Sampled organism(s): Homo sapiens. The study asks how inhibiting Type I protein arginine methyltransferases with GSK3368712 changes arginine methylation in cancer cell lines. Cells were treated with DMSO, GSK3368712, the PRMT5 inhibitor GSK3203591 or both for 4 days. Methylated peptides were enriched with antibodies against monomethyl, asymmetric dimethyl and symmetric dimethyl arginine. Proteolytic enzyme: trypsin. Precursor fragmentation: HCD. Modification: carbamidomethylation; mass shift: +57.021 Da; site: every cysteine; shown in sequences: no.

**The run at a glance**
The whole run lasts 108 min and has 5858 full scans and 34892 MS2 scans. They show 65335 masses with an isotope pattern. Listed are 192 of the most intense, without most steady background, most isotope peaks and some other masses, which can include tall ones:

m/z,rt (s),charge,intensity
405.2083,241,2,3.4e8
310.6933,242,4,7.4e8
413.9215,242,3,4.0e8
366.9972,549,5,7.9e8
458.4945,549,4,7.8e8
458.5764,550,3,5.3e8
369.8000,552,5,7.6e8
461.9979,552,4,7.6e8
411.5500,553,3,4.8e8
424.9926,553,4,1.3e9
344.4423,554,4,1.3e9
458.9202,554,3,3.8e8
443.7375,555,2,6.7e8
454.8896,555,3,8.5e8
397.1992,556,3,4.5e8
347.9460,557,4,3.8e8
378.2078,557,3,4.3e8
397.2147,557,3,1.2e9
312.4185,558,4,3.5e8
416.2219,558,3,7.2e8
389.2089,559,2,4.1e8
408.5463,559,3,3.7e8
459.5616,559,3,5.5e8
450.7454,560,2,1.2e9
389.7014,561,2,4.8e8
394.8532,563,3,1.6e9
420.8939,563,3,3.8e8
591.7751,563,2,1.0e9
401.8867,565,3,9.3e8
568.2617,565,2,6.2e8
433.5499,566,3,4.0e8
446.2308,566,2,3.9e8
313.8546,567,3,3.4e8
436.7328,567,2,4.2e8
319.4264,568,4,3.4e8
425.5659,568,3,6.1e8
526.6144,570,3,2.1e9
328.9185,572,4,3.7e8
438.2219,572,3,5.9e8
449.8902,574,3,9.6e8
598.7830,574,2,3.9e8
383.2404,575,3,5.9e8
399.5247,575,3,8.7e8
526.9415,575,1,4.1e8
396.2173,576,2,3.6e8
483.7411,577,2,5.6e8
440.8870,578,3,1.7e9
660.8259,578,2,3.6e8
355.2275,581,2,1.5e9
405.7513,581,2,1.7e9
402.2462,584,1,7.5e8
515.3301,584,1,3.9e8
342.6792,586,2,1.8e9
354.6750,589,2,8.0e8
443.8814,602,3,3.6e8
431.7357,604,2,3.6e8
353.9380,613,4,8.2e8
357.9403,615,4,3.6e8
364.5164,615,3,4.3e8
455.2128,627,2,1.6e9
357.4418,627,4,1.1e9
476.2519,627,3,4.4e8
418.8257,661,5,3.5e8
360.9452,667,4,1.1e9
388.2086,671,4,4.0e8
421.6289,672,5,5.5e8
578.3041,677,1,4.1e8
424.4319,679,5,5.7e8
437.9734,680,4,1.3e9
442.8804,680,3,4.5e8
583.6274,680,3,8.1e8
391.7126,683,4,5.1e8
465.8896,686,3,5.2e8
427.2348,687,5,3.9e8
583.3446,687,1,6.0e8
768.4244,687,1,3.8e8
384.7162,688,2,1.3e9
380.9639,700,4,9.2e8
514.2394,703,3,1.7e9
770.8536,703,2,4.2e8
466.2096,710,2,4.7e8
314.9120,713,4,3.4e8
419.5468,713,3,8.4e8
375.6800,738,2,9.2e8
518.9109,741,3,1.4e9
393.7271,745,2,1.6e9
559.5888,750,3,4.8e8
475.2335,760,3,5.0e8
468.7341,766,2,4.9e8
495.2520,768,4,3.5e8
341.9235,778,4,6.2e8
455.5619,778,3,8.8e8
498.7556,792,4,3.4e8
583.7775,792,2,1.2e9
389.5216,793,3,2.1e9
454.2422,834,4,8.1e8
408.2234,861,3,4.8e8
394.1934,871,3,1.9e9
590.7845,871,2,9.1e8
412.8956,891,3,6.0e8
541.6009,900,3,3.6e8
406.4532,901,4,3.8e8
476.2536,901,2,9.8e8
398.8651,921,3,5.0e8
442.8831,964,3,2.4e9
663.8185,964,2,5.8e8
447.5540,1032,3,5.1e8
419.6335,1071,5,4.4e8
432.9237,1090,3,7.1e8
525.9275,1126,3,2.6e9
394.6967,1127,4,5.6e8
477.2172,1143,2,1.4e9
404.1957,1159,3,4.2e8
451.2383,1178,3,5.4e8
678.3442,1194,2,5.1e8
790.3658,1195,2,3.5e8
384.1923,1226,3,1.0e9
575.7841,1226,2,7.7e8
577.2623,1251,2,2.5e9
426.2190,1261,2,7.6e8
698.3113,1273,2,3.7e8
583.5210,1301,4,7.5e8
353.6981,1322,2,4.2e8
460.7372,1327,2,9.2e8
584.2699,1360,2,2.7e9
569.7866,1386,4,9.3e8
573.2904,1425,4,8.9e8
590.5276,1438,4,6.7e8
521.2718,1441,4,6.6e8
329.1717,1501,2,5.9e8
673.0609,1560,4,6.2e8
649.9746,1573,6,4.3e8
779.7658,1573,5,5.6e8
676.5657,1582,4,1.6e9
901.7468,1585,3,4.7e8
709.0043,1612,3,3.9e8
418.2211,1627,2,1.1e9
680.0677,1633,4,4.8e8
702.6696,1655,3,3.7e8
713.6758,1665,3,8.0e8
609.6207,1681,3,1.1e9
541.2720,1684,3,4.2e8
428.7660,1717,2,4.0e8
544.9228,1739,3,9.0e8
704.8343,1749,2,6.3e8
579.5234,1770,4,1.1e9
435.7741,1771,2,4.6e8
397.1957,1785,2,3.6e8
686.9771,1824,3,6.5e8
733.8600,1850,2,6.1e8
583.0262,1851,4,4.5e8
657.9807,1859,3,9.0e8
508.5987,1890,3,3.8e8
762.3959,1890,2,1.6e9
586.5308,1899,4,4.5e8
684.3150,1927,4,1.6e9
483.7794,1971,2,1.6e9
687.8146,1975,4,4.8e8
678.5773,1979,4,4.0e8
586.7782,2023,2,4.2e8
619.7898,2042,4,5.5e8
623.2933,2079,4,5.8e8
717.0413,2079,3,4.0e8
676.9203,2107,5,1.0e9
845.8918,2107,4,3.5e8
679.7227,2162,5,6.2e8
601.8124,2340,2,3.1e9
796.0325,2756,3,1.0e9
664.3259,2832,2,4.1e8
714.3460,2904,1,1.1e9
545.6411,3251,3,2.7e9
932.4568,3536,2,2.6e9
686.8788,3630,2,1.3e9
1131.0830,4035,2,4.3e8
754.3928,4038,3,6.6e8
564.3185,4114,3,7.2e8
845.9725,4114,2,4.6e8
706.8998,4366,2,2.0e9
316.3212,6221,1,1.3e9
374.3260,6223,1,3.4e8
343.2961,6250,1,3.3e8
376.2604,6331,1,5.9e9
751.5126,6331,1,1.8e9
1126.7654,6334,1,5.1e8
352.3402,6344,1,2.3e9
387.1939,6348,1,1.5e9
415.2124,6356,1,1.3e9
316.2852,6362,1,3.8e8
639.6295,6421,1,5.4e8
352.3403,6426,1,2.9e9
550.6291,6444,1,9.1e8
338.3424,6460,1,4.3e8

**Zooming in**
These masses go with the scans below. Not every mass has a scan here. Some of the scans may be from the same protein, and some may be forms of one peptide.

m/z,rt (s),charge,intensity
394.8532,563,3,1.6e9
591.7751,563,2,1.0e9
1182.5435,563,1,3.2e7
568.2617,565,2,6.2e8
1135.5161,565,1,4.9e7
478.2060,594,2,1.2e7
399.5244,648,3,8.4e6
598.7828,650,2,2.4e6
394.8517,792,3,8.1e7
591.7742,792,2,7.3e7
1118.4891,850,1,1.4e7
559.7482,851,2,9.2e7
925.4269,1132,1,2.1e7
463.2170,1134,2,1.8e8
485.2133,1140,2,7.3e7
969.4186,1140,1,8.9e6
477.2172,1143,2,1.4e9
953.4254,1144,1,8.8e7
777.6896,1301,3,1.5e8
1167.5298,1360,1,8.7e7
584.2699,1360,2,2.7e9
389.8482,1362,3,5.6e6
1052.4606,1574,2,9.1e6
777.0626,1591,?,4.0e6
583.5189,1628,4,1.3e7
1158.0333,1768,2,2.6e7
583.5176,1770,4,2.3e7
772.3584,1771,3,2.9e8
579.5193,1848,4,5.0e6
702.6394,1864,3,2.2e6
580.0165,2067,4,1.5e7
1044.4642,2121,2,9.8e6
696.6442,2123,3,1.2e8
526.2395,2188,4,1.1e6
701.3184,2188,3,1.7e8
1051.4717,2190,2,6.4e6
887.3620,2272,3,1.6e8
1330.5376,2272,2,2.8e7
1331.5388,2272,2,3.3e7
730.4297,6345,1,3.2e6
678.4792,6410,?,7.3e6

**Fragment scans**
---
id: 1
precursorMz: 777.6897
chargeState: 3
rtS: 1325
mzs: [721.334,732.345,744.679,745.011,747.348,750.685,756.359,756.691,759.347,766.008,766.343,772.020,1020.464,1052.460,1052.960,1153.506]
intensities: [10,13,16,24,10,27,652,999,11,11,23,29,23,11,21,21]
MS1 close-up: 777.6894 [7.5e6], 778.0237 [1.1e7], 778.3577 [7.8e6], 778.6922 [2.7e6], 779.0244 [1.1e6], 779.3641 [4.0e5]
What it could be:
1. GR[Methyl]GGGSGNFM[Oxidation]GR[Methyl]GGNFGGGGGNFGR | 35%
Source protein: Heterogeneous nuclear ribonucleoprotein A3 (HNRNPA3, P51991), if the peptide is right
Labelled peaks: 721.33 (y8), 756.36 (p-CH4SO³⁺), 756.69 (p-CH4SO³⁺ 13C), 772.02 (p-NH3³⁺), 1020.46 (y23-CH4SO²⁺), 1052.46 (y23²⁺), 1052.96 (y23²⁺ 13C), 1153.51 (y13)

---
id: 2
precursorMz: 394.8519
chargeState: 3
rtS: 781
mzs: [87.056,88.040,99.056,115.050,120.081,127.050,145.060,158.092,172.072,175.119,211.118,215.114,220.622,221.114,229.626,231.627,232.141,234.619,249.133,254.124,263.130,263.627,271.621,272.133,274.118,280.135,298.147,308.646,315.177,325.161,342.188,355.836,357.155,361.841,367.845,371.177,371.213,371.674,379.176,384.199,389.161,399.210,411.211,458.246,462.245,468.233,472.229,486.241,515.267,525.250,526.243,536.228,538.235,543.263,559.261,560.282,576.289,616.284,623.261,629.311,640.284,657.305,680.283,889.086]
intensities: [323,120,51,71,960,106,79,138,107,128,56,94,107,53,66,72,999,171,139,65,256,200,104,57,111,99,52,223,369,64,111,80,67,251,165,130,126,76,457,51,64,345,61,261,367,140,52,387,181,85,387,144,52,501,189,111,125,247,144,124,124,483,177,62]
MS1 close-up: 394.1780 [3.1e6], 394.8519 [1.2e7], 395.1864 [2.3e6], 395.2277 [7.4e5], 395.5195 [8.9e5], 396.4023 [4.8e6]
What it could be:
1. GR[Methyl]GGGSGNFM[Oxidation]GR | 99%
Source protein: Heterogeneous nuclear ribonucleoprotein A3 (HNRNPA3, P51991)
Labelled peaks: 87.06 (imm N), 115.05 (int GG), 120.08 (imm F), 127.05 (int GS-H2O), 145.06 (int GS), 158.09 (y1-NH3), 172.07 (int GN), 175.12 (y1), 211.12 (b2-NH3), 215.11 (y2-NH3), 231.63 (y4-CH4SO²⁺), 232.14 (y2), 234.62 (b6-H2O²⁺), 263.13 (b7-H2O²⁺), 263.63 (y4²⁺), 272.13 (b7²⁺), 315.18 (y3-CH4SO), 325.16 (b4-NH3), 342.19 (b4), 371.21 (a5), 379.18 (y3), 399.21 (b5), 458.25 (a6), 462.25 (y4-CH4SO), 468.23 (b6-H2O), 486.24 (b6), 515.27 (a7), 525.25 (b7-H2O), 526.24 (y4), 543.26 (b7), 576.29 (y5-CH4SO), 623.26 (y5-NH3), 629.31 (a8), 640.28 (y5), 657.31 (b8), 680.28 (y6-NH3)

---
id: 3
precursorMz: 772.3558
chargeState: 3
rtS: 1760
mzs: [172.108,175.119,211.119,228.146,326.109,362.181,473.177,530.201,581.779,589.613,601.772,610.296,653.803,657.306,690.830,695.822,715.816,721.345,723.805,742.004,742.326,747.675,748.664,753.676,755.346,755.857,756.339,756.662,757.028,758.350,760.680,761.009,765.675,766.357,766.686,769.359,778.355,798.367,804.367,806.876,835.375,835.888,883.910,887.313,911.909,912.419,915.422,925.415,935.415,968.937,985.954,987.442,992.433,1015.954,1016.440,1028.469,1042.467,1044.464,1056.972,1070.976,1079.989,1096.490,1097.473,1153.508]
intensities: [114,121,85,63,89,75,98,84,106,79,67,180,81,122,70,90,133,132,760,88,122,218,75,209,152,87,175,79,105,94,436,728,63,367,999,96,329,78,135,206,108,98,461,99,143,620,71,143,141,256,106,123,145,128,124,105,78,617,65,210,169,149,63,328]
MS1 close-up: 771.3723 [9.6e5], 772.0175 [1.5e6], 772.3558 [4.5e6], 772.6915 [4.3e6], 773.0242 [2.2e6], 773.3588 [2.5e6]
What it could be:
1. GR[Methyl]GGGSGNFMGR[Methyl]GGNFGGGGGNFGR | 90%
Source protein: Heterogeneous nuclear ribonucleoprotein A3 (HNRNPA3, P51991)
Labelled peaks: 175.12 (y1), 211.12 (b2-NH3), 228.15 (b2), 362.18 (y3-NH3), 581.78 (b12²⁺), 601.77 (b13-NH3²⁺), 610.30 (b13²⁺), 653.80 (y14-NH3²⁺), 657.31 (b8), 690.83 (y15²⁺), 695.82 (b15²⁺), 721.35 (y8), 756.34 (y16²⁺), 766.36 (p-H2O³⁺), 766.69 (p-NH3³⁺), 769.36 (b16²⁺), 778.36 (y9), 804.37 (b9), 911.91 (b21²⁺), 915.42 (y19²⁺), 925.42 (y10), 935.42 (b10), 968.94 (b22²⁺), 987.44 (y21²⁺), 992.43 (b11), 1015.95 (y22²⁺), 1042.47 (b23²⁺), 1044.46 (y23²⁺), 1070.98 (b24²⁺), 1096.49 (y12), 1153.51 (y13)

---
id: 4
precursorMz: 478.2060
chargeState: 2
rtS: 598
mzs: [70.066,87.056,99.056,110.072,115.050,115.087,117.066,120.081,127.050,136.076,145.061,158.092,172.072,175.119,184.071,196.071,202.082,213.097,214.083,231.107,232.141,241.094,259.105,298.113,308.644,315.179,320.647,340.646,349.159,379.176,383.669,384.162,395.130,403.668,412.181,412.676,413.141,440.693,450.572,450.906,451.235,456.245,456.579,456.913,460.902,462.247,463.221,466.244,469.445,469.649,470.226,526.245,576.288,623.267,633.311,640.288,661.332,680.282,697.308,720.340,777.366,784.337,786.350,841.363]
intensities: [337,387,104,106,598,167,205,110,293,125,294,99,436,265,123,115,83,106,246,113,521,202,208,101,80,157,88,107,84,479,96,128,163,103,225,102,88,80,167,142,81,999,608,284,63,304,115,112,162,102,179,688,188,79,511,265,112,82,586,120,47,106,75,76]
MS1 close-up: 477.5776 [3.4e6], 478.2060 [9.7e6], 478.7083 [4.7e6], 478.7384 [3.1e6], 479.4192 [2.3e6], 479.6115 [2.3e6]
Against scan 2, the neutral mass is about 227.14 Da lighter. Recurring here: that scan's y1, y2, y3, y4 and y5. Moved by the same mass: that scan's b4 to 115.05 (b2 here), b5 to 172.07 (b3 here), b6 to 259.11 (b4 here).
What it could be:
1. GGGSGNFM[Oxidation]GR | 99%
Source protein: Heterogeneous nuclear ribonucleoprotein A3 (HNRNPA3, P51991)
Labelled peaks: 87.06 (a2), 115.05 (b2), 117.07 (int GS-CO), 120.08 (imm F), 127.05 (int GS-H2O), 145.06 (int GS), 158.09 (y1-NH3), 172.07 (b3), 175.12 (y1), 184.07 (int GGS-H2O), 202.08 (int GGS), 231.11 (a4), 232.14 (y2), 241.09 (b4-H2O), 259.11 (b4), 298.11 (b5-H2O), 315.18 (y3-CH4SO), 320.65 (y5²⁺), 340.65 (y6-NH3²⁺), 349.16 (y6²⁺), 379.18 (y3), 383.67 (y7-H2O²⁺), 384.16 (y7-NH3²⁺), 412.18 (y8-H2O²⁺), 412.68 (y8-NH3²⁺), 413.14 (b6-NH3), 440.69 (y9-H2O²⁺), 462.25 (y4-CH4SO), 526.25 (y4), 576.29 (y5-CH4SO), 623.27 (y5-NH3), 633.31 (y6-CH4SO), 640.29 (y5), 680.28 (y6-NH3), 697.31 (y6), 720.34 (y7-CH4SO), 777.37 (y8-CH4SO), 784.34 (y7), 841.36 (y8)

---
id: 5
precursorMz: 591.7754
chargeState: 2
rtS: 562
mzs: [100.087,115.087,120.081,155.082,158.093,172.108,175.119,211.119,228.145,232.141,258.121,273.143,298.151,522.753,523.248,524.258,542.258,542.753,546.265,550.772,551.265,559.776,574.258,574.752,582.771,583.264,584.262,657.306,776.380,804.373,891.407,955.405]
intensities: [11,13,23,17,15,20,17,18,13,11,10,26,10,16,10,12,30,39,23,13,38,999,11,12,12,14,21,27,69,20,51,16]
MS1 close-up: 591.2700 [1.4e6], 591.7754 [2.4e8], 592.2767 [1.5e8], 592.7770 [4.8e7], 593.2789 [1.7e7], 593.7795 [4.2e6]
The same neutral mass as scan 2, at another charge, but 4 min earlier. Recurring here: that scan's b8, y1 and y2.
What it could be:
1. GR[Methyl]GGGSGNFM[Oxidation]GR | 90%
Source protein: Heterogeneous nuclear ribonucleoprotein A3 (HNRNPA3, P51991)
Labelled peaks: 120.08 (imm F), 158.09 (y1-NH3), 175.12 (y1), 211.12 (b2-NH3), 228.15 (b2), 232.14 (y2), 559.78 (p-CH4SO²⁺), 582.77 (p-H2O²⁺), 583.26 (p-NH3²⁺), 657.31 (b8), 776.38 (a9), 804.37 (b9), 891.41 (y10-CH4SO), 955.41 (y10)

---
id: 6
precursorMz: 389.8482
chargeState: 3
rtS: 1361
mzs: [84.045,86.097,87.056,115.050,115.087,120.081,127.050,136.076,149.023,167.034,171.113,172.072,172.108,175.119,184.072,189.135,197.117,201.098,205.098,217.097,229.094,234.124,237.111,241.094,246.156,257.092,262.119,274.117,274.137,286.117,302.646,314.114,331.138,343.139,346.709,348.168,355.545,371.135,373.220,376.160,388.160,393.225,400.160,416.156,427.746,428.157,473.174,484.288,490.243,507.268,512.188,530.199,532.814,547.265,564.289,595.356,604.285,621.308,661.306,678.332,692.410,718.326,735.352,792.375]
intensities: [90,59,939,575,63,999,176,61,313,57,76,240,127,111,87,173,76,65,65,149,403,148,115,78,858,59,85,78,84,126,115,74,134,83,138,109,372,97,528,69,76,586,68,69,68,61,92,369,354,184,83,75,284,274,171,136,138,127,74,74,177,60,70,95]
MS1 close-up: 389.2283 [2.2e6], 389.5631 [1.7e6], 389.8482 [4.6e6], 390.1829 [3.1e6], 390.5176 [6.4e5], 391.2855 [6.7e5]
What it could be:
1. GGNFGGGGGNFGR[Methyl] | 99%
Source protein: Heterogeneous nuclear ribonucleoprotein A3 (HNRNPA3, P51991)
Labelled peaks: 87.06 (a2), 115.05 (b2), 120.08 (imm F), 172.07 (int GN), 172.11 (y1-NH3), 189.14 (y1), 197.12 (y3²⁺), 201.10 (a3), 205.10 (int FG), 229.09 (b3), 234.12 (int NF-CO), 246.16 (y2), 262.12 (int NF), 274.14 (y5-NH3²⁺), 286.12 (int GGGN), 302.65 (y6-NH3²⁺), 348.17 (a4), 376.16 (b4), 393.23 (y3), 416.16 (b5-NH3), 473.17 (b6-NH3), 490.24 (y4-NH3), 507.27 (y4), 530.20 (b7-NH3), 547.27 (y5-NH3), 564.29 (y5), 604.29 (y6-NH3), 621.31 (y6), 661.31 (y7-NH3), 678.33 (y7), 718.33 (y8-NH3), 735.35 (y8), 792.38 (y9)

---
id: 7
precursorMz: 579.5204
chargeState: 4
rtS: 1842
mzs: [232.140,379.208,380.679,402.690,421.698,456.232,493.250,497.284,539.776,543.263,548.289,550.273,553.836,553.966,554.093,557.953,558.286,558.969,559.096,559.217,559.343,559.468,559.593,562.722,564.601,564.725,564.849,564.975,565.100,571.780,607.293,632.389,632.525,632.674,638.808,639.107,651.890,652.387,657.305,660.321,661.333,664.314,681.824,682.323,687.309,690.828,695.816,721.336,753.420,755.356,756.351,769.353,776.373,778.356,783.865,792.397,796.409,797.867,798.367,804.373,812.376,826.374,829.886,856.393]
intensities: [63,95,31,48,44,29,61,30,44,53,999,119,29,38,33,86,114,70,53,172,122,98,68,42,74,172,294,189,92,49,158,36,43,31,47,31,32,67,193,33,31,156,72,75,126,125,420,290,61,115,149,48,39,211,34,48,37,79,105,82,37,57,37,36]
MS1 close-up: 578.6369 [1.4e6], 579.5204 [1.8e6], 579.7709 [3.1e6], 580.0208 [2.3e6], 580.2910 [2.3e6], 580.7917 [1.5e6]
The same neutral mass as scan 3, in a different charge state. The peaks in common include that scan's b8, b9, b15²⁺, b16²⁺, y8, y9, y15²⁺ and y16²⁺.
What it could be:
1. GR[Methyl]GGGSGNFMGR[Methyl]GGNFGGGGGNFGR | 80%
Source protein: Heterogeneous nuclear ribonucleoprotein A3 (HNRNPA3, P51991), if the peptide is right
Labelled peaks: 232.14 (y2), 379.21 (y3), 402.69 (b9²⁺), 493.25 (y4), 543.26 (b7), 550.27 (y5), 607.29 (y6), 657.31 (b8), 664.31 (y7), 687.31 (b15-NH3²⁺), 690.83 (y15²⁺), 695.82 (b15²⁺), 721.34 (y8), 756.35 (y16²⁺), 769.35 (b16²⁺), 776.37 (a9), 778.36 (y9), 797.87 (b17²⁺), 798.37 (b17²⁺ 13C), 804.37 (b9), 826.37 (b18²⁺), 829.89 (y17²⁺)

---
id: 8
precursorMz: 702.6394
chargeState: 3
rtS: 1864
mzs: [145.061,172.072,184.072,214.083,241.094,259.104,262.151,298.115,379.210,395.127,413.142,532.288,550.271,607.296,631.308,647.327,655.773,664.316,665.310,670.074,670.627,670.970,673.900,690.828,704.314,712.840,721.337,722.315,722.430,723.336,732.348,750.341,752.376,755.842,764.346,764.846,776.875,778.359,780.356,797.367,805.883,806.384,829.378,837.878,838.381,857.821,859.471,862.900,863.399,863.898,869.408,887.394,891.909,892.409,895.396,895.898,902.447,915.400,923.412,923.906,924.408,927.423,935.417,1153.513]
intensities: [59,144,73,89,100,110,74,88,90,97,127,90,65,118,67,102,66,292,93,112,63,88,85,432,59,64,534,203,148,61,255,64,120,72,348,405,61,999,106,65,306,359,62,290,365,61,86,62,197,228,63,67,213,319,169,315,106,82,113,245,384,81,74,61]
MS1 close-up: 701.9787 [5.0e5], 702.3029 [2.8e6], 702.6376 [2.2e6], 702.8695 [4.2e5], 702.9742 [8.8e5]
What it could be:
1. GGGSGNFM[Dioxidation]GRGGNFGGGGGNFGR | 40%
Source protein: Heterogeneous nuclear ribonucleoprotein A3 (HNRNPA3, P51991), if the peptide is right
Labelled peaks: 172.07 (b3), 241.09 (b4-H2O), 259.10 (b4), 298.12 (b5-H2O), 379.21 (y3), 413.14 (b6-NH3), 550.27 (y5), 607.30 (y6), 655.77 (b14-H2O²⁺), 664.32 (y7), 704.31 (y8-NH3), 721.34 (y8), 778.36 (y9), 895.90 (y18²⁺), 924.41 (y19²⁺), 1153.51 (y13)

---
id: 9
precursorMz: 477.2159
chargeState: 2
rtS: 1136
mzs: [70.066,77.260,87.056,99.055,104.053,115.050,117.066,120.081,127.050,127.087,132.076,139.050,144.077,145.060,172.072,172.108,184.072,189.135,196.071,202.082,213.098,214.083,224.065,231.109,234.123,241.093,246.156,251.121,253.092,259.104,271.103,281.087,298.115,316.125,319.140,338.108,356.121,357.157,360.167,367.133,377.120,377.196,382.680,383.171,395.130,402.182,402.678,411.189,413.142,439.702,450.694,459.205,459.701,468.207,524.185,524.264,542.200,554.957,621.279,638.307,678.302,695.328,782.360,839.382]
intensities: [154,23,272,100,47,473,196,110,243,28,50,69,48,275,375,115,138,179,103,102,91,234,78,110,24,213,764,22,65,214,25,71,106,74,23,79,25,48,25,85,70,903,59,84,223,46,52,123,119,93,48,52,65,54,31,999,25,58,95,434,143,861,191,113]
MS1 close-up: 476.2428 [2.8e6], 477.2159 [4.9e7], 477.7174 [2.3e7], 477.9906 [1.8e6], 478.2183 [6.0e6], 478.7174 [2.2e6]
Compared with scan 4, this peptide measures about 1.98 Da lighter. The peaks in common include that scan's b2, b3 and b4. Shifted by that mass: scan 4's y3 to 377.20, y4 to 524.26, y5 to 638.31, y6 to 695.33, y7 to 782.36.
What it could be:
1. GGGSGNFMGR[Methyl] | 99%
Source protein: Heterogeneous nuclear ribonucleoprotein A3 (HNRNPA3, P51991)
Labelled peaks: 87.06 (a2), 104.05 (imm M), 115.05 (b2), 117.07 (int GS-CO), 120.08 (imm F), 127.05 (int GS-H2O), 144.08 (a3), 145.06 (int GS), 172.07 (b3), 172.11 (y1-NH3), 184.07 (int GGS-H2O), 189.14 (y1), 202.08 (int GGS), 231.11 (a4), 241.09 (b4-H2O), 246.16 (y2), 259.10 (b4), 298.12 (b5-H2O), 316.13 (b5), 319.14 (int GNF), 360.17 (y3-NH3), 377.20 (y3), 382.68 (y7-H2O²⁺), 383.17 (y7-NH3²⁺), 411.19 (y8-H2O²⁺), 413.14 (b6-NH3), 439.70 (y9-H2O²⁺), 468.21 (p-H2O²⁺), 524.26 (y4), 621.28 (y5-NH3), 638.31 (y5), 678.30 (y6-NH3), 695.33 (y6), 782.36 (y7), 839.38 (y8)

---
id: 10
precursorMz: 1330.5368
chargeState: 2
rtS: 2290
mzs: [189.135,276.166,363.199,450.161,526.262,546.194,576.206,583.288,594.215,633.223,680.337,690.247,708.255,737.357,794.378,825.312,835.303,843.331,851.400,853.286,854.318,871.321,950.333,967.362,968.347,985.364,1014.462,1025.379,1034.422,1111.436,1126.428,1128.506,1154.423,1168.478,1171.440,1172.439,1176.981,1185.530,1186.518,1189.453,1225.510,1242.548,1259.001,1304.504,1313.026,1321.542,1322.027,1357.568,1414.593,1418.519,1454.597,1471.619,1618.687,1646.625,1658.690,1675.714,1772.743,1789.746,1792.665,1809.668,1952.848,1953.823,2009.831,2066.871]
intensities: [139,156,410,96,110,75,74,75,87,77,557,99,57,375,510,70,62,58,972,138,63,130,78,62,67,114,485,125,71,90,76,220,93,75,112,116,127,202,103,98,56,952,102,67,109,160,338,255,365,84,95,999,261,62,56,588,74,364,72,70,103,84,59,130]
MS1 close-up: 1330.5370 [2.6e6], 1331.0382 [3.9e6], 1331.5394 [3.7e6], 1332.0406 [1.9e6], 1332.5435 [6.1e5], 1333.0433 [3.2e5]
What it could be:
1. GSYGGGDGGYNGFGGDGGNYGGGPGYSSR[Methyl] | 99%
Source protein: Heterogeneous nuclear ribonucleoprotein A3 (HNRNPA3, P51991)
Labelled peaks: 189.14 (y1), 276.17 (y2), 363.20 (y3), 526.26 (y4), 576.21 (b7-H2O), 583.29 (y5), 594.22 (b7), 633.22 (b8-H2O), 680.34 (y6), 690.25 (b9-H2O), 708.26 (b9), 737.36 (y7), 794.38 (y8), 843.33 (a10), 851.40 (y9), 871.32 (b10), 967.36 (b11-H2O), 968.35 (b11-NH3), 985.36 (b11), 1014.46 (y10), 1111.44 (y24-NH3²⁺), 1128.51 (y11), 1171.44 (b13-H2O), 1172.44 (b13-NH3), 1176.98 (y26²⁺), 1185.53 (y12), 1189.45 (b13), 1225.51 (y13-NH3), 1242.55 (y13), 1321.54 (p-H2O²⁺), 1322.03 (p-NH3²⁺), 1357.57 (y14), 1414.59 (y15), 1418.52 (b16), 1454.60 (y16-NH3), 1471.62 (y16), 1618.69 (y17), 1646.63 (b19), 1658.69 (y18-NH3), 1675.71 (y18), 1772.74 (y19-NH3), 1789.75 (y19), 1792.67 (b20-NH3), 1809.67 (b20), 2009.83 (y21), 2066.87 (y22)

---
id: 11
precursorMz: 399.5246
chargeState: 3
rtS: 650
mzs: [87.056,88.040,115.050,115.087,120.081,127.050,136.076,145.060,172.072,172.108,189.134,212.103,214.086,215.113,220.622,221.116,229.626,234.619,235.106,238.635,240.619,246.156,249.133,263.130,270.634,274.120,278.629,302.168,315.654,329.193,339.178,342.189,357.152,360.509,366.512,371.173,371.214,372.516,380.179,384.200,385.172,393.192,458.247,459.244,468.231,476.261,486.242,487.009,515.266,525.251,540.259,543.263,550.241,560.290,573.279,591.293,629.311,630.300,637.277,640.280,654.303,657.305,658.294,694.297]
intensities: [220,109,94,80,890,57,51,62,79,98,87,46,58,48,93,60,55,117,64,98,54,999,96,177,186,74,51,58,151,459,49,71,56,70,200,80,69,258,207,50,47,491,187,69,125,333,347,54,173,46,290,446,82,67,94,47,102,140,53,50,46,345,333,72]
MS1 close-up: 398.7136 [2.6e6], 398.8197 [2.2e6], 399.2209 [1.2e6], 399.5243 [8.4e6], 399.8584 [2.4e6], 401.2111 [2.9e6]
Relative to scan 5, the neutral mass is about 14.02 Da heavier. Recurring here: scan 5's b8. Moved by the same mass: scan 5's y1 to 189.13, y2 to 246.16.
What it could be:
1. GR[Methyl]GGGSGNFM[Oxidation]GR[Methyl] | 85%
Source protein: Heterogeneous nuclear ribonucleoprotein A3 (HNRNPA3, P51991)
Labelled peaks: 87.06 (imm N), 115.05 (int GG), 120.08 (imm F), 127.05 (int GS-H2O), 145.06 (int GS), 172.07 (int GN), 172.11 (y1-NH3), 189.13 (y1), 234.62 (b6-H2O²⁺), 238.64 (y4-CH4SO²⁺), 246.16 (y2), 263.13 (b7-H2O²⁺), 270.63 (y4²⁺), 329.19 (y3-CH4SO), 342.19 (b4), 393.19 (y3), 458.25 (a6), 468.23 (b6-H2O), 476.26 (y4-CH4SO), 486.24 (b6), 515.27 (a7), 525.25 (b7-H2O), 540.26 (y4), 543.26 (b7), 629.31 (a8), 637.28 (y5-NH3), 640.28 (b8-NH3), 654.30 (y5), 657.31 (b8), 694.30 (y6-NH3)

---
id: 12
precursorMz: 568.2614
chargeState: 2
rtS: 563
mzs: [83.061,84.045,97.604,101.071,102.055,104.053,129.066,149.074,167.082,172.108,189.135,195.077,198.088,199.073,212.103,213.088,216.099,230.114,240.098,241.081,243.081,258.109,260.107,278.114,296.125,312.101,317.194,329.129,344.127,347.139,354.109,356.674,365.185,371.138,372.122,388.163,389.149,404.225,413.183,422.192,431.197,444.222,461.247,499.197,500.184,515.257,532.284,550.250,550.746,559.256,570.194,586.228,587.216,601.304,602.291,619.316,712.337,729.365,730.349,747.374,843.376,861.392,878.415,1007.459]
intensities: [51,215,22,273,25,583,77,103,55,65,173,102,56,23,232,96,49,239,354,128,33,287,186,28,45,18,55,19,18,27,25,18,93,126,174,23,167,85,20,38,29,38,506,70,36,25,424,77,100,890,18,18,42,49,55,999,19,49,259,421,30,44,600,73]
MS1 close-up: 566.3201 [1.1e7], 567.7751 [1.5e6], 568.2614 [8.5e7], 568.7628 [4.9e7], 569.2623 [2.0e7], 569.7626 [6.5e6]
What it could be:
1. QEMQSAGSQR[Methyl] | 99%
Source protein: Heterogeneous nuclear ribonucleoprotein A3 (HNRNPA3, P51991)
Labelled peaks: 84.05 (imm E-H2O), 101.07 (a1), 102.06 (imm E), 104.05 (imm M), 129.07 (int AG), 172.11 (y1-NH3), 189.14 (y1), 198.09 (int QS-H2O), 216.10 (int QS), 230.11 (a2), 240.10 (b2-H2O), 241.08 (b2-NH3), 258.11 (b2), 260.11 (int MQ), 317.19 (y2), 329.13 (int MQS-H2O), 347.14 (int MQS), 365.19 (y7-H2O²⁺), 371.14 (b3-H2O), 372.12 (b3-NH3), 389.15 (b3), 404.23 (y3), 431.20 (y8-NH3²⁺), 444.22 (y4-NH3), 461.25 (y4), 499.20 (b4-H2O), 500.18 (b4-NH3), 515.26 (y5-NH3), 532.28 (y5), 559.26 (p-H2O²⁺), 586.23 (b5-H2O), 587.22 (b5-NH3), 601.30 (y6-H2O), 602.29 (y6-NH3), 619.32 (y6), 729.37 (y7-H2O), 730.35 (y7-NH3), 747.37 (y7), 861.39 (y8-NH3), 878.42 (y8), 1007.46 (y9)

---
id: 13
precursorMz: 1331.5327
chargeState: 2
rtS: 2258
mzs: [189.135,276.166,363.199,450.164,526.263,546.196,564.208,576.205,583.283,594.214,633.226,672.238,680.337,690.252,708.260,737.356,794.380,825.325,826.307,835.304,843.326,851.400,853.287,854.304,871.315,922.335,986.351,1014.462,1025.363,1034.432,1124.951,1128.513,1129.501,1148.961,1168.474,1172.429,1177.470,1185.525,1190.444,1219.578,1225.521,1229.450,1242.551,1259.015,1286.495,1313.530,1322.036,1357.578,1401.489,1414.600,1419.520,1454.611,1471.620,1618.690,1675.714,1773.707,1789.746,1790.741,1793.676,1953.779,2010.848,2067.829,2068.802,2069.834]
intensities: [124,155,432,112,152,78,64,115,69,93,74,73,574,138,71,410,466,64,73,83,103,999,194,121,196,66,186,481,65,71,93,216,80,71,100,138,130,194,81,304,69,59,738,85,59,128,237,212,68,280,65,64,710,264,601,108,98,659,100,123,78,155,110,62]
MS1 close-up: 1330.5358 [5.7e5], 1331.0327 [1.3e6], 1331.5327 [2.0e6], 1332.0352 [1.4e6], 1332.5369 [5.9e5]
What it could be:
1. GSYGGGDGGYNGFGGDGGNYGGGP[Oxidation]GYSSR | 30%
Source protein: Heterogeneous nuclear ribonucleoprotein A3 (HNRNPA3, P51991), if the peptide is right
Labelled peaks: 576.21 (b7-H2O), 594.21 (b7), 633.23 (b8-H2O), 690.25 (b9-H2O), 708.26 (b9), 843.33 (a10), 871.32 (b10), 1025.36 (b12-NH3), 1172.43 (b13-NH3), 1229.45 (b14-NH3), 1286.50 (b15-NH3), 1401.49 (b16-NH3), 1773.71 (y19-H2O), 2068.80 (y22)

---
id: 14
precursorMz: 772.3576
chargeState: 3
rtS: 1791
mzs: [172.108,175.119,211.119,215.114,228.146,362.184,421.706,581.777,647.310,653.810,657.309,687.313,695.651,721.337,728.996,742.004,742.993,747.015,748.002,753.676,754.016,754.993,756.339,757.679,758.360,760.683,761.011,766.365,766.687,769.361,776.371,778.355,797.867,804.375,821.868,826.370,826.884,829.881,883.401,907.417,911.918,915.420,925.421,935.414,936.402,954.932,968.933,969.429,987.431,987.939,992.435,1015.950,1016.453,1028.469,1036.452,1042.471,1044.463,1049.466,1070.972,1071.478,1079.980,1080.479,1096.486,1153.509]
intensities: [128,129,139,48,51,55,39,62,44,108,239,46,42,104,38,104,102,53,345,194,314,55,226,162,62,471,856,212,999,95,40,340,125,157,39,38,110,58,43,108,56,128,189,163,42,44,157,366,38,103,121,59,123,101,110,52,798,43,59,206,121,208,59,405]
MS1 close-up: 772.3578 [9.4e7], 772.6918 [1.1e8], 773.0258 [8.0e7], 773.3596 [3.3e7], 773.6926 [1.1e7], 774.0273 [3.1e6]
Same precursor as scan 3. Shared peaks include that scan's y10, y12, y13, y16²⁺, y19²⁺, y21²⁺, y22²⁺ and y23²⁺.
What it could be:
1. GR[Methyl]GGGSGNFMGR[Methyl]GGNFGGGGGNFGR | 90%
Source protein: Heterogeneous nuclear ribonucleoprotein A3 (HNRNPA3, P51991)
Labelled peaks: 175.12 (y1), 211.12 (b2-NH3), 215.11 (y2-NH3), 228.15 (b2), 362.18 (y3-NH3), 581.78 (b12²⁺), 653.81 (y14-NH3²⁺), 657.31 (b8), 687.31 (b15-NH3²⁺), 721.34 (y8), 756.34 (y16²⁺), 766.37 (p-H2O³⁺), 766.69 (p-NH3³⁺), 769.36 (b16²⁺), 778.36 (y9), 797.87 (b17²⁺), 804.38 (b9), 826.37 (b18²⁺), 829.88 (y17²⁺), 883.40 (b20²⁺), 907.42 (a10), 911.92 (b21²⁺), 915.42 (y19²⁺), 925.42 (y10), 935.41 (b10), 968.93 (b22²⁺), 987.43 (y21²⁺), 992.44 (b11), 1015.95 (y22²⁺), 1016.45 (y22²⁺ 13C), 1042.47 (b23²⁺), 1044.46 (y23²⁺), 1070.97 (b24²⁺), 1096.49 (y12), 1153.51 (y13)

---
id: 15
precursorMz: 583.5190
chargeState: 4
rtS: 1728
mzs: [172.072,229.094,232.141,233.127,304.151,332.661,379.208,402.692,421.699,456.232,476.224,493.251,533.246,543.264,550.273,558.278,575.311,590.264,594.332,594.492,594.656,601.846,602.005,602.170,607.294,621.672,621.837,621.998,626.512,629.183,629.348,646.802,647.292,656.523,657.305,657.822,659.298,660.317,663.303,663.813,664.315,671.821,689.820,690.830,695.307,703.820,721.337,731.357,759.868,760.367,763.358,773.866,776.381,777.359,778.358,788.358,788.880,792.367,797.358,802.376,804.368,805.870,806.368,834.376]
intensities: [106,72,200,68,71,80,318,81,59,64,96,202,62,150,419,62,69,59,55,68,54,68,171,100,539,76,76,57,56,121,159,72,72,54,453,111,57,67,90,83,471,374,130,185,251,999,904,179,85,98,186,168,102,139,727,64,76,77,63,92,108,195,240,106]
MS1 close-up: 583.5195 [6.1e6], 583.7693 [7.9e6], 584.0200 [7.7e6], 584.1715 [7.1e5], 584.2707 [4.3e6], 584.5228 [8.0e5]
Compared with scan 14, the neutral mass is about 16.00 Da heavier. Recurring here: scan 14's b8, b9, y8 and y9. Moved by the same mass, divided by the ion's charge: scan 14's b16²⁺ to 777.36, b17²⁺ to 805.87, b18²⁺ to 834.38.
What it could be:
1. GR[Methyl]GGGSGNFM[Oxidation]GR[Methyl]GGNFGGGGGNFGR | 80%
Source protein: Heterogeneous nuclear ribonucleoprotein A3 (HNRNPA3, P51991), if the peptide is right
Labelled peaks: 172.07 (int GN), 229.09 (int GGN), 232.14 (y2), 304.15 (y6²⁺), 332.66 (y7²⁺), 379.21 (y3), 402.69 (b9²⁺), 476.22 (y4-NH3), 493.25 (y4), 533.25 (y5-NH3), 543.26 (b7), 550.27 (y5), 590.26 (y6-NH3), 607.29 (y6), 646.80 (b14²⁺), 647.29 (y7-NH3), 657.31 (b8), 664.32 (y7), 690.83 (y15²⁺), 695.31 (b15-NH3²⁺), 703.82 (b15²⁺), 721.34 (y8), 776.38 (a9), 777.36 (b16²⁺), 778.36 (y9), 797.36 (b17-NH3²⁺), 804.37 (b9), 805.87 (b17²⁺), 806.37 (b17²⁺ 13C), 834.38 (b18²⁺)

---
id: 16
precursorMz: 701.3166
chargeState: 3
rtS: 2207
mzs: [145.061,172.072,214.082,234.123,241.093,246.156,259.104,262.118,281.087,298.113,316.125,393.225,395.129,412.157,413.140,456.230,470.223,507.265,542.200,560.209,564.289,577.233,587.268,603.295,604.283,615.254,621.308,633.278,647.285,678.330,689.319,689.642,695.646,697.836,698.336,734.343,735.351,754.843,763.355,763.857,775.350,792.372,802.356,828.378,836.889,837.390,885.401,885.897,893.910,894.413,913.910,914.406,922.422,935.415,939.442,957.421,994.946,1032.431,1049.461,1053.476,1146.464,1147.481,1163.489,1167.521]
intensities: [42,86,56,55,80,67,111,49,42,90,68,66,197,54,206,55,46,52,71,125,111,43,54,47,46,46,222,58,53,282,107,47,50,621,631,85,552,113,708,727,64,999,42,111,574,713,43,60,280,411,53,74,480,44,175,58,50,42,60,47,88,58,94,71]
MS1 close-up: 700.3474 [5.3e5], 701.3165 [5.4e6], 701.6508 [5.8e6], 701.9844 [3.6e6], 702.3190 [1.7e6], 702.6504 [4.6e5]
Compared with scan 6, this peptide measures about 934.41 Da heavier. Recurring here: that scan's y2, y3, y4, y5, y6, y7, y8 and y9. Shifted by that mass: that scan's b2 to 1049.46 (b12 here), b3 to 1163.49 (b13 here).
What it could be:
1. GGGSGNFMGR[Methyl]GGNFGGGGGNFGR[Methyl] | 85%
Source protein: Heterogeneous nuclear ribonucleoprotein A3 (HNRNPA3, P51991)
Labelled peaks: 145.06 (int GS), 172.07 (b3), 234.12 (int NF-CO), 241.09 (b4-H2O), 246.16 (y2), 259.10 (b4), 262.12 (int NF), 298.11 (b5-H2O), 316.13 (b5), 393.23 (y3), 412.16 (b6-H2O), 413.14 (b6-NH3), 470.22 (y10²⁺), 507.27 (y4), 560.21 (b7-NH3), 564.29 (y5), 577.23 (b7), 604.28 (y6-NH3), 621.31 (y6), 678.33 (y7), 689.32 (y15-NH3²⁺), 695.65 (p-NH3³⁺), 697.84 (y15²⁺), 698.34 (y15²⁺ 13C), 735.35 (y8), 754.84 (y16-NH3²⁺), 763.36 (y16²⁺), 763.86 (y16²⁺ 13C), 775.35 (y9-NH3), 792.37 (y9), 828.38 (y17-NH3²⁺), 836.89 (y17²⁺), 837.39 (y17²⁺ 13C), 885.40 (y18-NH3²⁺), 885.90 (y18-NH3²⁺ 13C), 893.91 (y18²⁺), 894.41 (y18²⁺ 13C), 913.91 (y19-NH3²⁺), 914.41 (y19-NH3²⁺ 13C), 922.42 (y19²⁺), 935.42 (b10), 939.44 (y10), 1032.43 (b12-NH3), 1049.46 (b12), 1053.48 (y11), 1146.46 (b13-NH3), 1163.49 (b13), 1167.52 (y13)

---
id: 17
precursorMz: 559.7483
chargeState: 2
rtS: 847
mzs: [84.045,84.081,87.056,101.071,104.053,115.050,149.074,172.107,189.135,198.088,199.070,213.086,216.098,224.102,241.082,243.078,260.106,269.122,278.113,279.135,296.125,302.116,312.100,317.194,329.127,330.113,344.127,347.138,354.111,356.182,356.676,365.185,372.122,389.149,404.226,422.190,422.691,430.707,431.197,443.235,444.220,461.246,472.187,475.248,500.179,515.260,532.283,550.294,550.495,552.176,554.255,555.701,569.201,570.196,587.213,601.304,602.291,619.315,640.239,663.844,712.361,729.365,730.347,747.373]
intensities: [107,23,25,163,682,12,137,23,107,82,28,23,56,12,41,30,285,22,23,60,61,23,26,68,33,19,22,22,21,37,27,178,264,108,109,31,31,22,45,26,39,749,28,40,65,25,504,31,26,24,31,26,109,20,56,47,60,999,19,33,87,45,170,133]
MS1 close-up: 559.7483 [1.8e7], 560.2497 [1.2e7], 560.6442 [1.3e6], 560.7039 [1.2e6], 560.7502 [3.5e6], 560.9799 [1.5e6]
Relative to scan 12, the neutral mass is about 17.03 Da lighter. The peaks in common include that scan's y1, y2, y3, y4, y5, y6 and y7. Shifted by that mass: that scan's b2 to 241.08, b3 to 372.12.
What it could be:
1. [Gln->pyro-Glu]-QEMQSAGSQR[Methyl] | 99%
Source protein: Heterogeneous nuclear ribonucleoprotein A3 (HNRNPA3, P51991)
Labelled peaks: 84.05 (a1), 101.07 (imm Q), 104.05 (imm M), 172.11 (y1-NH3), 189.14 (y1), 198.09 (int QS-H2O), 213.09 (a2), 216.10 (int QS), 241.08 (b2), 260.11 (int MQ), 317.19 (y2), 329.13 (int MQS-H2O), 344.13 (a3), 347.14 (int MQS), 354.11 (b3-H2O), 365.19 (y7-H2O²⁺), 372.12 (b3), 389.15 (int EMQ), 404.23 (y3), 430.71 (y8-H2O²⁺), 431.20 (y8-NH3²⁺), 443.24 (y4-H2O), 444.22 (y4-NH3), 461.25 (y4), 472.19 (a4), 500.18 (b4), 515.26 (y5-NH3), 532.28 (y5), 569.20 (b5-H2O), 587.21 (b5), 601.30 (y6-H2O), 602.29 (y6-NH3), 619.32 (y6), 640.24 (b6-H2O), 729.37 (y7-H2O), 730.35 (y7-NH3), 747.37 (y7)

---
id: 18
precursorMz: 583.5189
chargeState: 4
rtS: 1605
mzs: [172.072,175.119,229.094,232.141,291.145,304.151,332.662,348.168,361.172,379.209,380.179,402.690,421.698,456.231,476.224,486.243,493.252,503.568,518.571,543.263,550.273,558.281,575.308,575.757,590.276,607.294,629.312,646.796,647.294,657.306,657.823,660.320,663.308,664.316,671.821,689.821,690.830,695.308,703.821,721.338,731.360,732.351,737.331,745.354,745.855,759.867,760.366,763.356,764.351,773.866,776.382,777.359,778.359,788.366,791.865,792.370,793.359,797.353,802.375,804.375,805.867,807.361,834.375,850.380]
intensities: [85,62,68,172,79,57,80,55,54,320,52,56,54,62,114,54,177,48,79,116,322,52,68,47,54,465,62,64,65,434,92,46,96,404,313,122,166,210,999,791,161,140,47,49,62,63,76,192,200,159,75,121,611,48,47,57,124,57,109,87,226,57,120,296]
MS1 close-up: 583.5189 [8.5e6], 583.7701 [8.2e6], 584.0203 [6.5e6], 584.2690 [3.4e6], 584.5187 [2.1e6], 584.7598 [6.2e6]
Relative to scan 14, the neutral mass is about 16.00 Da heavier. The peaks in common include that scan's b8, b9, y1, y8 and y9. Shifted by that mass, divided by the ion's charge: that scan's b16²⁺ to 777.36, b17²⁺ to 805.87, b18²⁺ to 834.38, y16²⁺ to 764.35.
What it could be:
1. GR[Methyl]GGGSGNFM[Oxidation]GR[Methyl]GGNFGGGGGNFGR | 80%
Source protein: Heterogeneous nuclear ribonucleoprotein A3 (HNRNPA3, P51991), if the peptide is right
Labelled peaks: 172.07 (int GN), 175.12 (y1), 229.09 (int GGN), 232.14 (y2), 304.15 (y6²⁺), 332.66 (y7²⁺), 361.17 (y8²⁺), 379.21 (y3), 402.69 (b9²⁺), 476.22 (y4-NH3), 486.24 (b6), 493.25 (y4), 518.57 (b16³⁺), 543.26 (b7), 550.27 (y5), 607.29 (y6), 629.31 (a8), 646.80 (b14²⁺), 647.29 (y7-NH3), 657.31 (b8), 664.32 (y7), 690.83 (y15²⁺), 695.31 (b15-NH3²⁺), 703.82 (b15²⁺), 721.34 (y8), 732.35 (y16-CH4SO²⁺), 764.35 (y16²⁺), 776.38 (a9), 777.36 (b16²⁺), 778.36 (y9), 797.35 (b17-NH3²⁺), 804.38 (b9), 805.87 (b17²⁺), 834.38 (b18²⁺)

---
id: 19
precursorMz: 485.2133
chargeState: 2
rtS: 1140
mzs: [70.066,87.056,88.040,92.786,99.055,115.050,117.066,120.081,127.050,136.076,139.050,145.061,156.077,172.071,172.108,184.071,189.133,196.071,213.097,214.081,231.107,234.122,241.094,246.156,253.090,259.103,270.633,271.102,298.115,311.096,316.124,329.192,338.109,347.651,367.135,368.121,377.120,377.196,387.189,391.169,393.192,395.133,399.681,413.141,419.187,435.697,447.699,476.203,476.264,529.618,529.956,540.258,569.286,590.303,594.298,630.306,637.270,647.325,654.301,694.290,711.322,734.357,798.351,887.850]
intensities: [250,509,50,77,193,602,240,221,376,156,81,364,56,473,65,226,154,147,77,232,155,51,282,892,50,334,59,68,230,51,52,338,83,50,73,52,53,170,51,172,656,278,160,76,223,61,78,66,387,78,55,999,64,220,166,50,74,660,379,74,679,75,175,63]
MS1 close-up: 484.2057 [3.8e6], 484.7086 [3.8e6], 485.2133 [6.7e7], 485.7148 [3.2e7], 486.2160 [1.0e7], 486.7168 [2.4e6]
Relative to scan 4, the neutral mass is about 14.01 Da heavier. Shared peaks include that scan's b2, b3 and b4. Moved by the same mass: scan 4's y1 to 189.13, y2 to 246.16, y3 to 393.19, y4 to 540.26, y5 to 654.30.
What it could be:
1. GGGSGNFM[Oxidation]GR[Methyl] | 99%
Source protein: Heterogeneous nuclear ribonucleoprotein A3 (HNRNPA3, P51991)
Labelled peaks: 87.06 (a2), 115.05 (b2), 117.07 (int GS-CO), 120.08 (imm F), 127.05 (int GS-H2O), 145.06 (int GS), 172.07 (b3), 172.11 (y1-NH3), 189.13 (y1), 231.11 (a4), 241.09 (b4-H2O), 246.16 (y2), 259.10 (b4), 298.12 (b5-H2O), 316.12 (b5), 329.19 (y3-CH4SO), 347.65 (y6-NH3²⁺), 391.17 (y7-NH3²⁺), 393.19 (y3), 399.68 (y7²⁺), 413.14 (b6-NH3), 419.19 (y8-H2O²⁺), 447.70 (y9-H2O²⁺), 476.20 (p-H2O²⁺), 476.26 (y4-CH4SO), 540.26 (y4), 590.30 (y5-CH4SO), 637.27 (y5-NH3), 647.33 (y6-CH4SO), 654.30 (y5), 694.29 (y6-NH3), 711.32 (y6), 734.36 (y7-CH4SO), 798.35 (y7)

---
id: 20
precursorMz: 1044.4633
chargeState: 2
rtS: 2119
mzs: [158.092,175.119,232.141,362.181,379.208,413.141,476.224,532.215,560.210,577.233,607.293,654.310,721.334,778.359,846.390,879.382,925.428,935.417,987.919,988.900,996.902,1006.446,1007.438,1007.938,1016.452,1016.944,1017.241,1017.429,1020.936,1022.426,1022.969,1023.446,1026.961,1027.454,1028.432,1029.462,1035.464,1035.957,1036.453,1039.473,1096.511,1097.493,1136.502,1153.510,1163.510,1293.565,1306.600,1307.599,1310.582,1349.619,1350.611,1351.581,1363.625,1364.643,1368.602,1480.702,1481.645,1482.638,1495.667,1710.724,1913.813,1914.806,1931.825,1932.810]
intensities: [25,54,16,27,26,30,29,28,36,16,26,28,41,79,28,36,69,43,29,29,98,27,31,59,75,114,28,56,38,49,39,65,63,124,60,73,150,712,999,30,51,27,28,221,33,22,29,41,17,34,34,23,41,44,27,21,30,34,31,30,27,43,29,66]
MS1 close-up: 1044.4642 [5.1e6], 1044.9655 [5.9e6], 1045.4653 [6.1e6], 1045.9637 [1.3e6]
Relative to scan 16, this peptide measures about 14.02 Da lighter. Recurring here: scan 16's b7, b10 and b13. Shifted by that mass: scan 16's y2 to 232.14, y3 to 379.21, y6 to 607.29, y8 to 721.33, y9 to 778.36.
What it could be:
1. GGGSGNFMGR[Methyl]GGNFGGGGGNFGR | 99%
Source protein: Heterogeneous nuclear ribonucleoprotein A3 (HNRNPA3, P51991)
Labelled peaks: 158.09 (y1-NH3), 175.12 (y1), 232.14 (y2), 362.18 (y3-NH3), 379.21 (y3), 413.14 (b6-NH3), 476.22 (y4-NH3), 560.21 (b7-NH3), 577.23 (b7), 607.29 (y6), 721.33 (y8), 778.36 (y9), 925.43 (y10), 935.42 (b10), 1007.44 (y22-NH3²⁺), 1007.94 (y22-NH3²⁺ 13C), 1022.43 (y11-NH3), 1035.46 (p-H2O²⁺), 1035.96 (p-NH3²⁺), 1036.45 (p-NH3²⁺ 13C), 1039.47 (y11), 1096.51 (y12), 1136.50 (y13-NH3), 1153.51 (y13), 1163.51 (b13), 1293.57 (b14-NH3), 1306.60 (y14-NH3), 1307.60 (y14-NH3 13C), 1310.58 (b14), 1363.63 (y15-NH3), 1481.65 (b17), 1482.64 (b17 13C), 1913.81 (b22), 1914.81 (b22 13C)

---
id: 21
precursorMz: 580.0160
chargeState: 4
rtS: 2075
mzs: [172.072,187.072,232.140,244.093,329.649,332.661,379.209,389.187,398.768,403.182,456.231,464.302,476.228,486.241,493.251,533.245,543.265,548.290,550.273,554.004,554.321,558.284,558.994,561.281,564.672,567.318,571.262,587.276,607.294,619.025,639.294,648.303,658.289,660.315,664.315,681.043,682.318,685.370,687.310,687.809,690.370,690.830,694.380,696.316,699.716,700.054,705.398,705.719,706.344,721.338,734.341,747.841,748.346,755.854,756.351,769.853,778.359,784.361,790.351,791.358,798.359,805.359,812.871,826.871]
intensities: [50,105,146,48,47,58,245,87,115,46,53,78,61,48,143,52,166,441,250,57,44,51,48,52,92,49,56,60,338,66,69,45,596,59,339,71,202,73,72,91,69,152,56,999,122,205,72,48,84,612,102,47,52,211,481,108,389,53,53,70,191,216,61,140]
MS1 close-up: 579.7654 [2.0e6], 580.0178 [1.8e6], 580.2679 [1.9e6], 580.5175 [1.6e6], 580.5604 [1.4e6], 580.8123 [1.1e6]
Relative to scan 2, this peptide measures about 1134.50 Da heavier. Recurring here: scan 2's b6, b7 and y2.
What it could be:
1. GR[Methyl]GGGSGNFM[Oxidation]GRGGNFGGGGGNFGR | 60%
2. GRGGGSGNFM[Oxidation]GR[Methyl]GGNFGGGGGNFGR | 30%
Source protein: Heterogeneous nuclear ribonucleoprotein A3 (HNRNPA3, P51991)
Labelled peaks under the best match: 172.07 (int GGG), 232.14 (y2), 332.66 (y7²⁺), 379.21 (y3), 476.23 (y4-NH3), 486.24 (b6), 493.25 (y4), 533.25 (y5-NH3), 543.27 (b7), 550.27 (y5), 607.29 (y6), 639.29 (b8-H2O), 664.32 (y7), 687.81 (b15-H2O²⁺), 721.34 (y8), 778.36 (y9), 790.35 (b17-NH3²⁺)

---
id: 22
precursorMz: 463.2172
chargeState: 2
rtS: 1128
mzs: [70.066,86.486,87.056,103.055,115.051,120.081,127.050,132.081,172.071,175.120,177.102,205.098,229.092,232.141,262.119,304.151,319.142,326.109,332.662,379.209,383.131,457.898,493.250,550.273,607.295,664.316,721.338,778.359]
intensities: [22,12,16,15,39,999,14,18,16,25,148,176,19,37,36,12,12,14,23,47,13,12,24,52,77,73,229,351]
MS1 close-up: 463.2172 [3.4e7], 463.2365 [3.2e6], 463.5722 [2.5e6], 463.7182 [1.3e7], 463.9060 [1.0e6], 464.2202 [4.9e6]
Relative to scan 6, this peptide measures about 242.10 Da lighter. Shifted by that mass: scan 6's y6 to 379.21 (y3 here), y8 to 493.25 (y4 here), y9 to 550.27 (y5 here).
What it could be:
1. FGGGGGNFGR | 99%
Source protein: Heterogeneous nuclear ribonucleoprotein A3 (HNRNPA3, P51991)
Labelled peaks: 87.06 (imm N), 115.05 (int GG), 120.08 (imm F), 172.07 (int GN), 175.12 (y1), 177.10 (a2), 205.10 (b2), 229.09 (int GGN), 232.14 (y2), 262.12 (b3), 304.15 (y6²⁺), 319.14 (b4), 332.66 (y7²⁺), 379.21 (y3), 493.25 (y4), 550.27 (y5), 607.30 (y6), 664.32 (y7), 721.34 (y8), 778.36 (y9)

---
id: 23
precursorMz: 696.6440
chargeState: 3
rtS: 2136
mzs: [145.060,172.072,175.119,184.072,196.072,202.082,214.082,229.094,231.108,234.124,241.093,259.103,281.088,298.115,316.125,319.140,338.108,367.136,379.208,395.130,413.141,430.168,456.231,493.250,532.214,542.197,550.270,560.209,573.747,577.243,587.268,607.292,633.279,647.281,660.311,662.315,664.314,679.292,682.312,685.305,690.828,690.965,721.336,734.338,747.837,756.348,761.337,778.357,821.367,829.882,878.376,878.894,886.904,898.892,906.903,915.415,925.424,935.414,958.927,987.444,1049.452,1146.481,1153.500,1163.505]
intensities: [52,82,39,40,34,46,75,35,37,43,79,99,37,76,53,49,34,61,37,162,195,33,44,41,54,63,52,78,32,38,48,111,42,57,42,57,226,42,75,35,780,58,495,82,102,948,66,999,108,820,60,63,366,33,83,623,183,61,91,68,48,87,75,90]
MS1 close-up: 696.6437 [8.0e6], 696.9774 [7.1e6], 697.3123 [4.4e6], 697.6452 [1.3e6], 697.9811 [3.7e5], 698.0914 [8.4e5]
The same neutral mass as scan 20, in a different charge state and at about the same time. The peaks in common include that scan's b13, y1, y3, y6, y8, y9, y10 and y13.
What it could be:
1. GGGSGNFMGR[Methyl]GGNFGGGGGNFGR | 99%
Source protein: Heterogeneous nuclear ribonucleoprotein A3 (HNRNPA3, P51991)
Labelled peaks: 145.06 (int GS), 172.07 (b3), 175.12 (y1), 184.07 (int GGS-H2O), 202.08 (int GGS), 229.09 (int GGN), 231.11 (a4), 241.09 (b4-H2O), 259.10 (b4), 298.12 (b5-H2O), 316.13 (b5), 319.14 (int GNF), 379.21 (y3), 413.14 (b6-NH3), 430.17 (b6), 493.25 (y4), 550.27 (y5), 560.21 (b7-NH3), 573.75 (b13-NH3²⁺), 577.24 (b7), 607.29 (y6), 647.28 (y7-NH3), 662.32 (y14²⁺), 664.31 (y7), 682.31 (y15-NH3²⁺), 690.83 (y15²⁺), 690.97 (p-NH3³⁺), 721.34 (y8), 747.84 (y16-NH3²⁺), 756.35 (y16²⁺), 761.34 (y9-NH3), 778.36 (y9), 821.37 (y17-NH3²⁺), 829.88 (y17²⁺), 886.90 (y18²⁺), 906.90 (y19-NH3²⁺), 915.42 (y19²⁺), 925.42 (y10), 935.41 (b10), 958.93 (y20²⁺), 987.44 (y21²⁺), 1049.45 (b12), 1146.48 (b13-NH3), 1153.50 (y13), 1163.51 (b13)

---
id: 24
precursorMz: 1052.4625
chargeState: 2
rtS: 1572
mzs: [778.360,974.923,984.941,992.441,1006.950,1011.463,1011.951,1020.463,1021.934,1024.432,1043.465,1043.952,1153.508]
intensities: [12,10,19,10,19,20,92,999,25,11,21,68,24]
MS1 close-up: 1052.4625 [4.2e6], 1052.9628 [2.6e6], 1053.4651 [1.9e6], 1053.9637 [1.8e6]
What it could be:
1. GGGSGNFM[Oxidation]GR[Methyl]GGNFGGGGGNFGR | 60%
Source protein: Heterogeneous nuclear ribonucleoprotein A3 (HNRNPA3, P51991), if the peptide is right
Labelled peaks: 778.36 (y9), 1020.46 (p-CH4SO²⁺), 1043.47 (p-H2O²⁺), 1043.95 (p-NH3²⁺), 1153.51 (y13)

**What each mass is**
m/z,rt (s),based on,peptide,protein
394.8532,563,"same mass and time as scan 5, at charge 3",GR[Methyl]GGGSGNFM[Oxidation]GR,HNRNPA3
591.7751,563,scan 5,GR[Methyl]GGGSGNFM[Oxidation]GR,HNRNPA3
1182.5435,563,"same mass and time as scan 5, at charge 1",GR[Methyl]GGGSGNFM[Oxidation]GR,HNRNPA3
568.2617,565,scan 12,QEMQSAGSQR[Methyl],HNRNPA3
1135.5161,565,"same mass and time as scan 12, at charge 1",QEMQSAGSQR[Methyl],HNRNPA3
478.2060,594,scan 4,GGGSGNFM[Oxidation]GR,HNRNPA3
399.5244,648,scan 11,GR[Methyl]GGGSGNFM[Oxidation]GR[Methyl],HNRNPA3
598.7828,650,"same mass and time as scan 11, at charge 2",GR[Methyl]GGGSGNFM[Oxidation]GR[Methyl],HNRNPA3
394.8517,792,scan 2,GR[Methyl]GGGSGNFM[Oxidation]GR,HNRNPA3
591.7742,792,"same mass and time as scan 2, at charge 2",GR[Methyl]GGGSGNFM[Oxidation]GR,HNRNPA3
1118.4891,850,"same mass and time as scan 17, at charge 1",[Gln->pyro-Glu]-QEMQSAGSQR[Methyl],HNRNPA3
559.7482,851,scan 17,[Gln->pyro-Glu]-QEMQSAGSQR[Methyl],HNRNPA3
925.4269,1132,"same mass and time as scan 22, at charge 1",FGGGGGNFGR,HNRNPA3
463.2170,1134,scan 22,FGGGGGNFGR,HNRNPA3
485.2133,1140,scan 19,GGGSGNFM[Oxidation]GR[Methyl],HNRNPA3
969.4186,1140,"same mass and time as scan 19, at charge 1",GGGSGNFM[Oxidation]GR[Methyl],HNRNPA3
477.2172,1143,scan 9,GGGSGNFMGR[Methyl],HNRNPA3
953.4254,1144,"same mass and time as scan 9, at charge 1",GGGSGNFMGR[Methyl],HNRNPA3
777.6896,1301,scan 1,GR[Methyl]GGGSGNFM[Oxidation]GR[Methyl]GGNFGGGGGNFGR (only a guess),"HNRNPA3, if the peptide is right"
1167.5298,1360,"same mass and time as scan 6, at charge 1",GGNFGGGGGNFGR[Methyl],HNRNPA3
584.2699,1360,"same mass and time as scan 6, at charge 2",GGNFGGGGGNFGR[Methyl],HNRNPA3
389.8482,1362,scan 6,GGNFGGGGGNFGR[Methyl],HNRNPA3
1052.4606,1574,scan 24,GGGSGNFM[Oxidation]GR[Methyl]GGNFGGGGGNFGR (uncertain),"HNRNPA3, if the peptide is right"
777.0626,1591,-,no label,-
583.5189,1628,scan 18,GR[Methyl]GGGSGNFM[Oxidation]GR[Methyl]GGNFGGGGGNFGR (uncertain),"HNRNPA3, if the peptide is right"
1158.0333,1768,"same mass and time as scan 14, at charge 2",GR[Methyl]GGGSGNFMGR[Methyl]GGNFGGGGGNFGR,HNRNPA3
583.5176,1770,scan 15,GR[Methyl]GGGSGNFM[Oxidation]GR[Methyl]GGNFGGGGGNFGR (uncertain),"HNRNPA3, if the peptide is right"
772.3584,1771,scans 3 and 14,GR[Methyl]GGGSGNFMGR[Methyl]GGNFGGGGGNFGR,HNRNPA3
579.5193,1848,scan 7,GR[Methyl]GGGSGNFMGR[Methyl]GGNFGGGGGNFGR (uncertain),"HNRNPA3, if the peptide is right"
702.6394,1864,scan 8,GGGSGNFM[Dioxidation]GRGGNFGGGGGNFGR (only a guess),"HNRNPA3, if the peptide is right"
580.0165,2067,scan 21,GR[Methyl]GGGSGNFM[Oxidation]GRGGNFGGGGGNFGR (site uncertain),HNRNPA3
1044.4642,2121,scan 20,GGGSGNFMGR[Methyl]GGNFGGGGGNFGR,HNRNPA3
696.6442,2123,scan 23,GGGSGNFMGR[Methyl]GGNFGGGGGNFGR,HNRNPA3
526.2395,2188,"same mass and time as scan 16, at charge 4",GGGSGNFMGR[Methyl]GGNFGGGGGNFGR[Methyl],HNRNPA3
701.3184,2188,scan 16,GGGSGNFMGR[Methyl]GGNFGGGGGNFGR[Methyl],HNRNPA3
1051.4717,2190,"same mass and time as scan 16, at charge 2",GGGSGNFMGR[Methyl]GGNFGGGGGNFGR[Methyl],HNRNPA3
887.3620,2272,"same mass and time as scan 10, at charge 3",GSYGGGDGGYNGFGGDGGNYGGGPGYSSR[Methyl],HNRNPA3
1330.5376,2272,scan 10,GSYGGGDGGYNGFGGDGGNYGGGPGYSSR[Methyl],HNRNPA3
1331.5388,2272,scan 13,GSYGGGDGGYNGFGGDGGNYGGGP[Oxidation]GYSSR (only a guess),"HNRNPA3, if the peptide is right"
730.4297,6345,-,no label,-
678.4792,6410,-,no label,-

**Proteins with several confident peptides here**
- Scans 2, 3, 4, 5, 6, 9, 10, 11, 12, 14, 16, 17, 19, 20, 21, 22 and 23: 8 peptides of Heterogeneous nuclear ribonucleoprotein A3 (HNRNPA3, P51991). These scans cover residues 205-239 and 258-286 of its 378 residues. Scans 1, 7, 8, 13, 15, 18 and 24 may belong here too.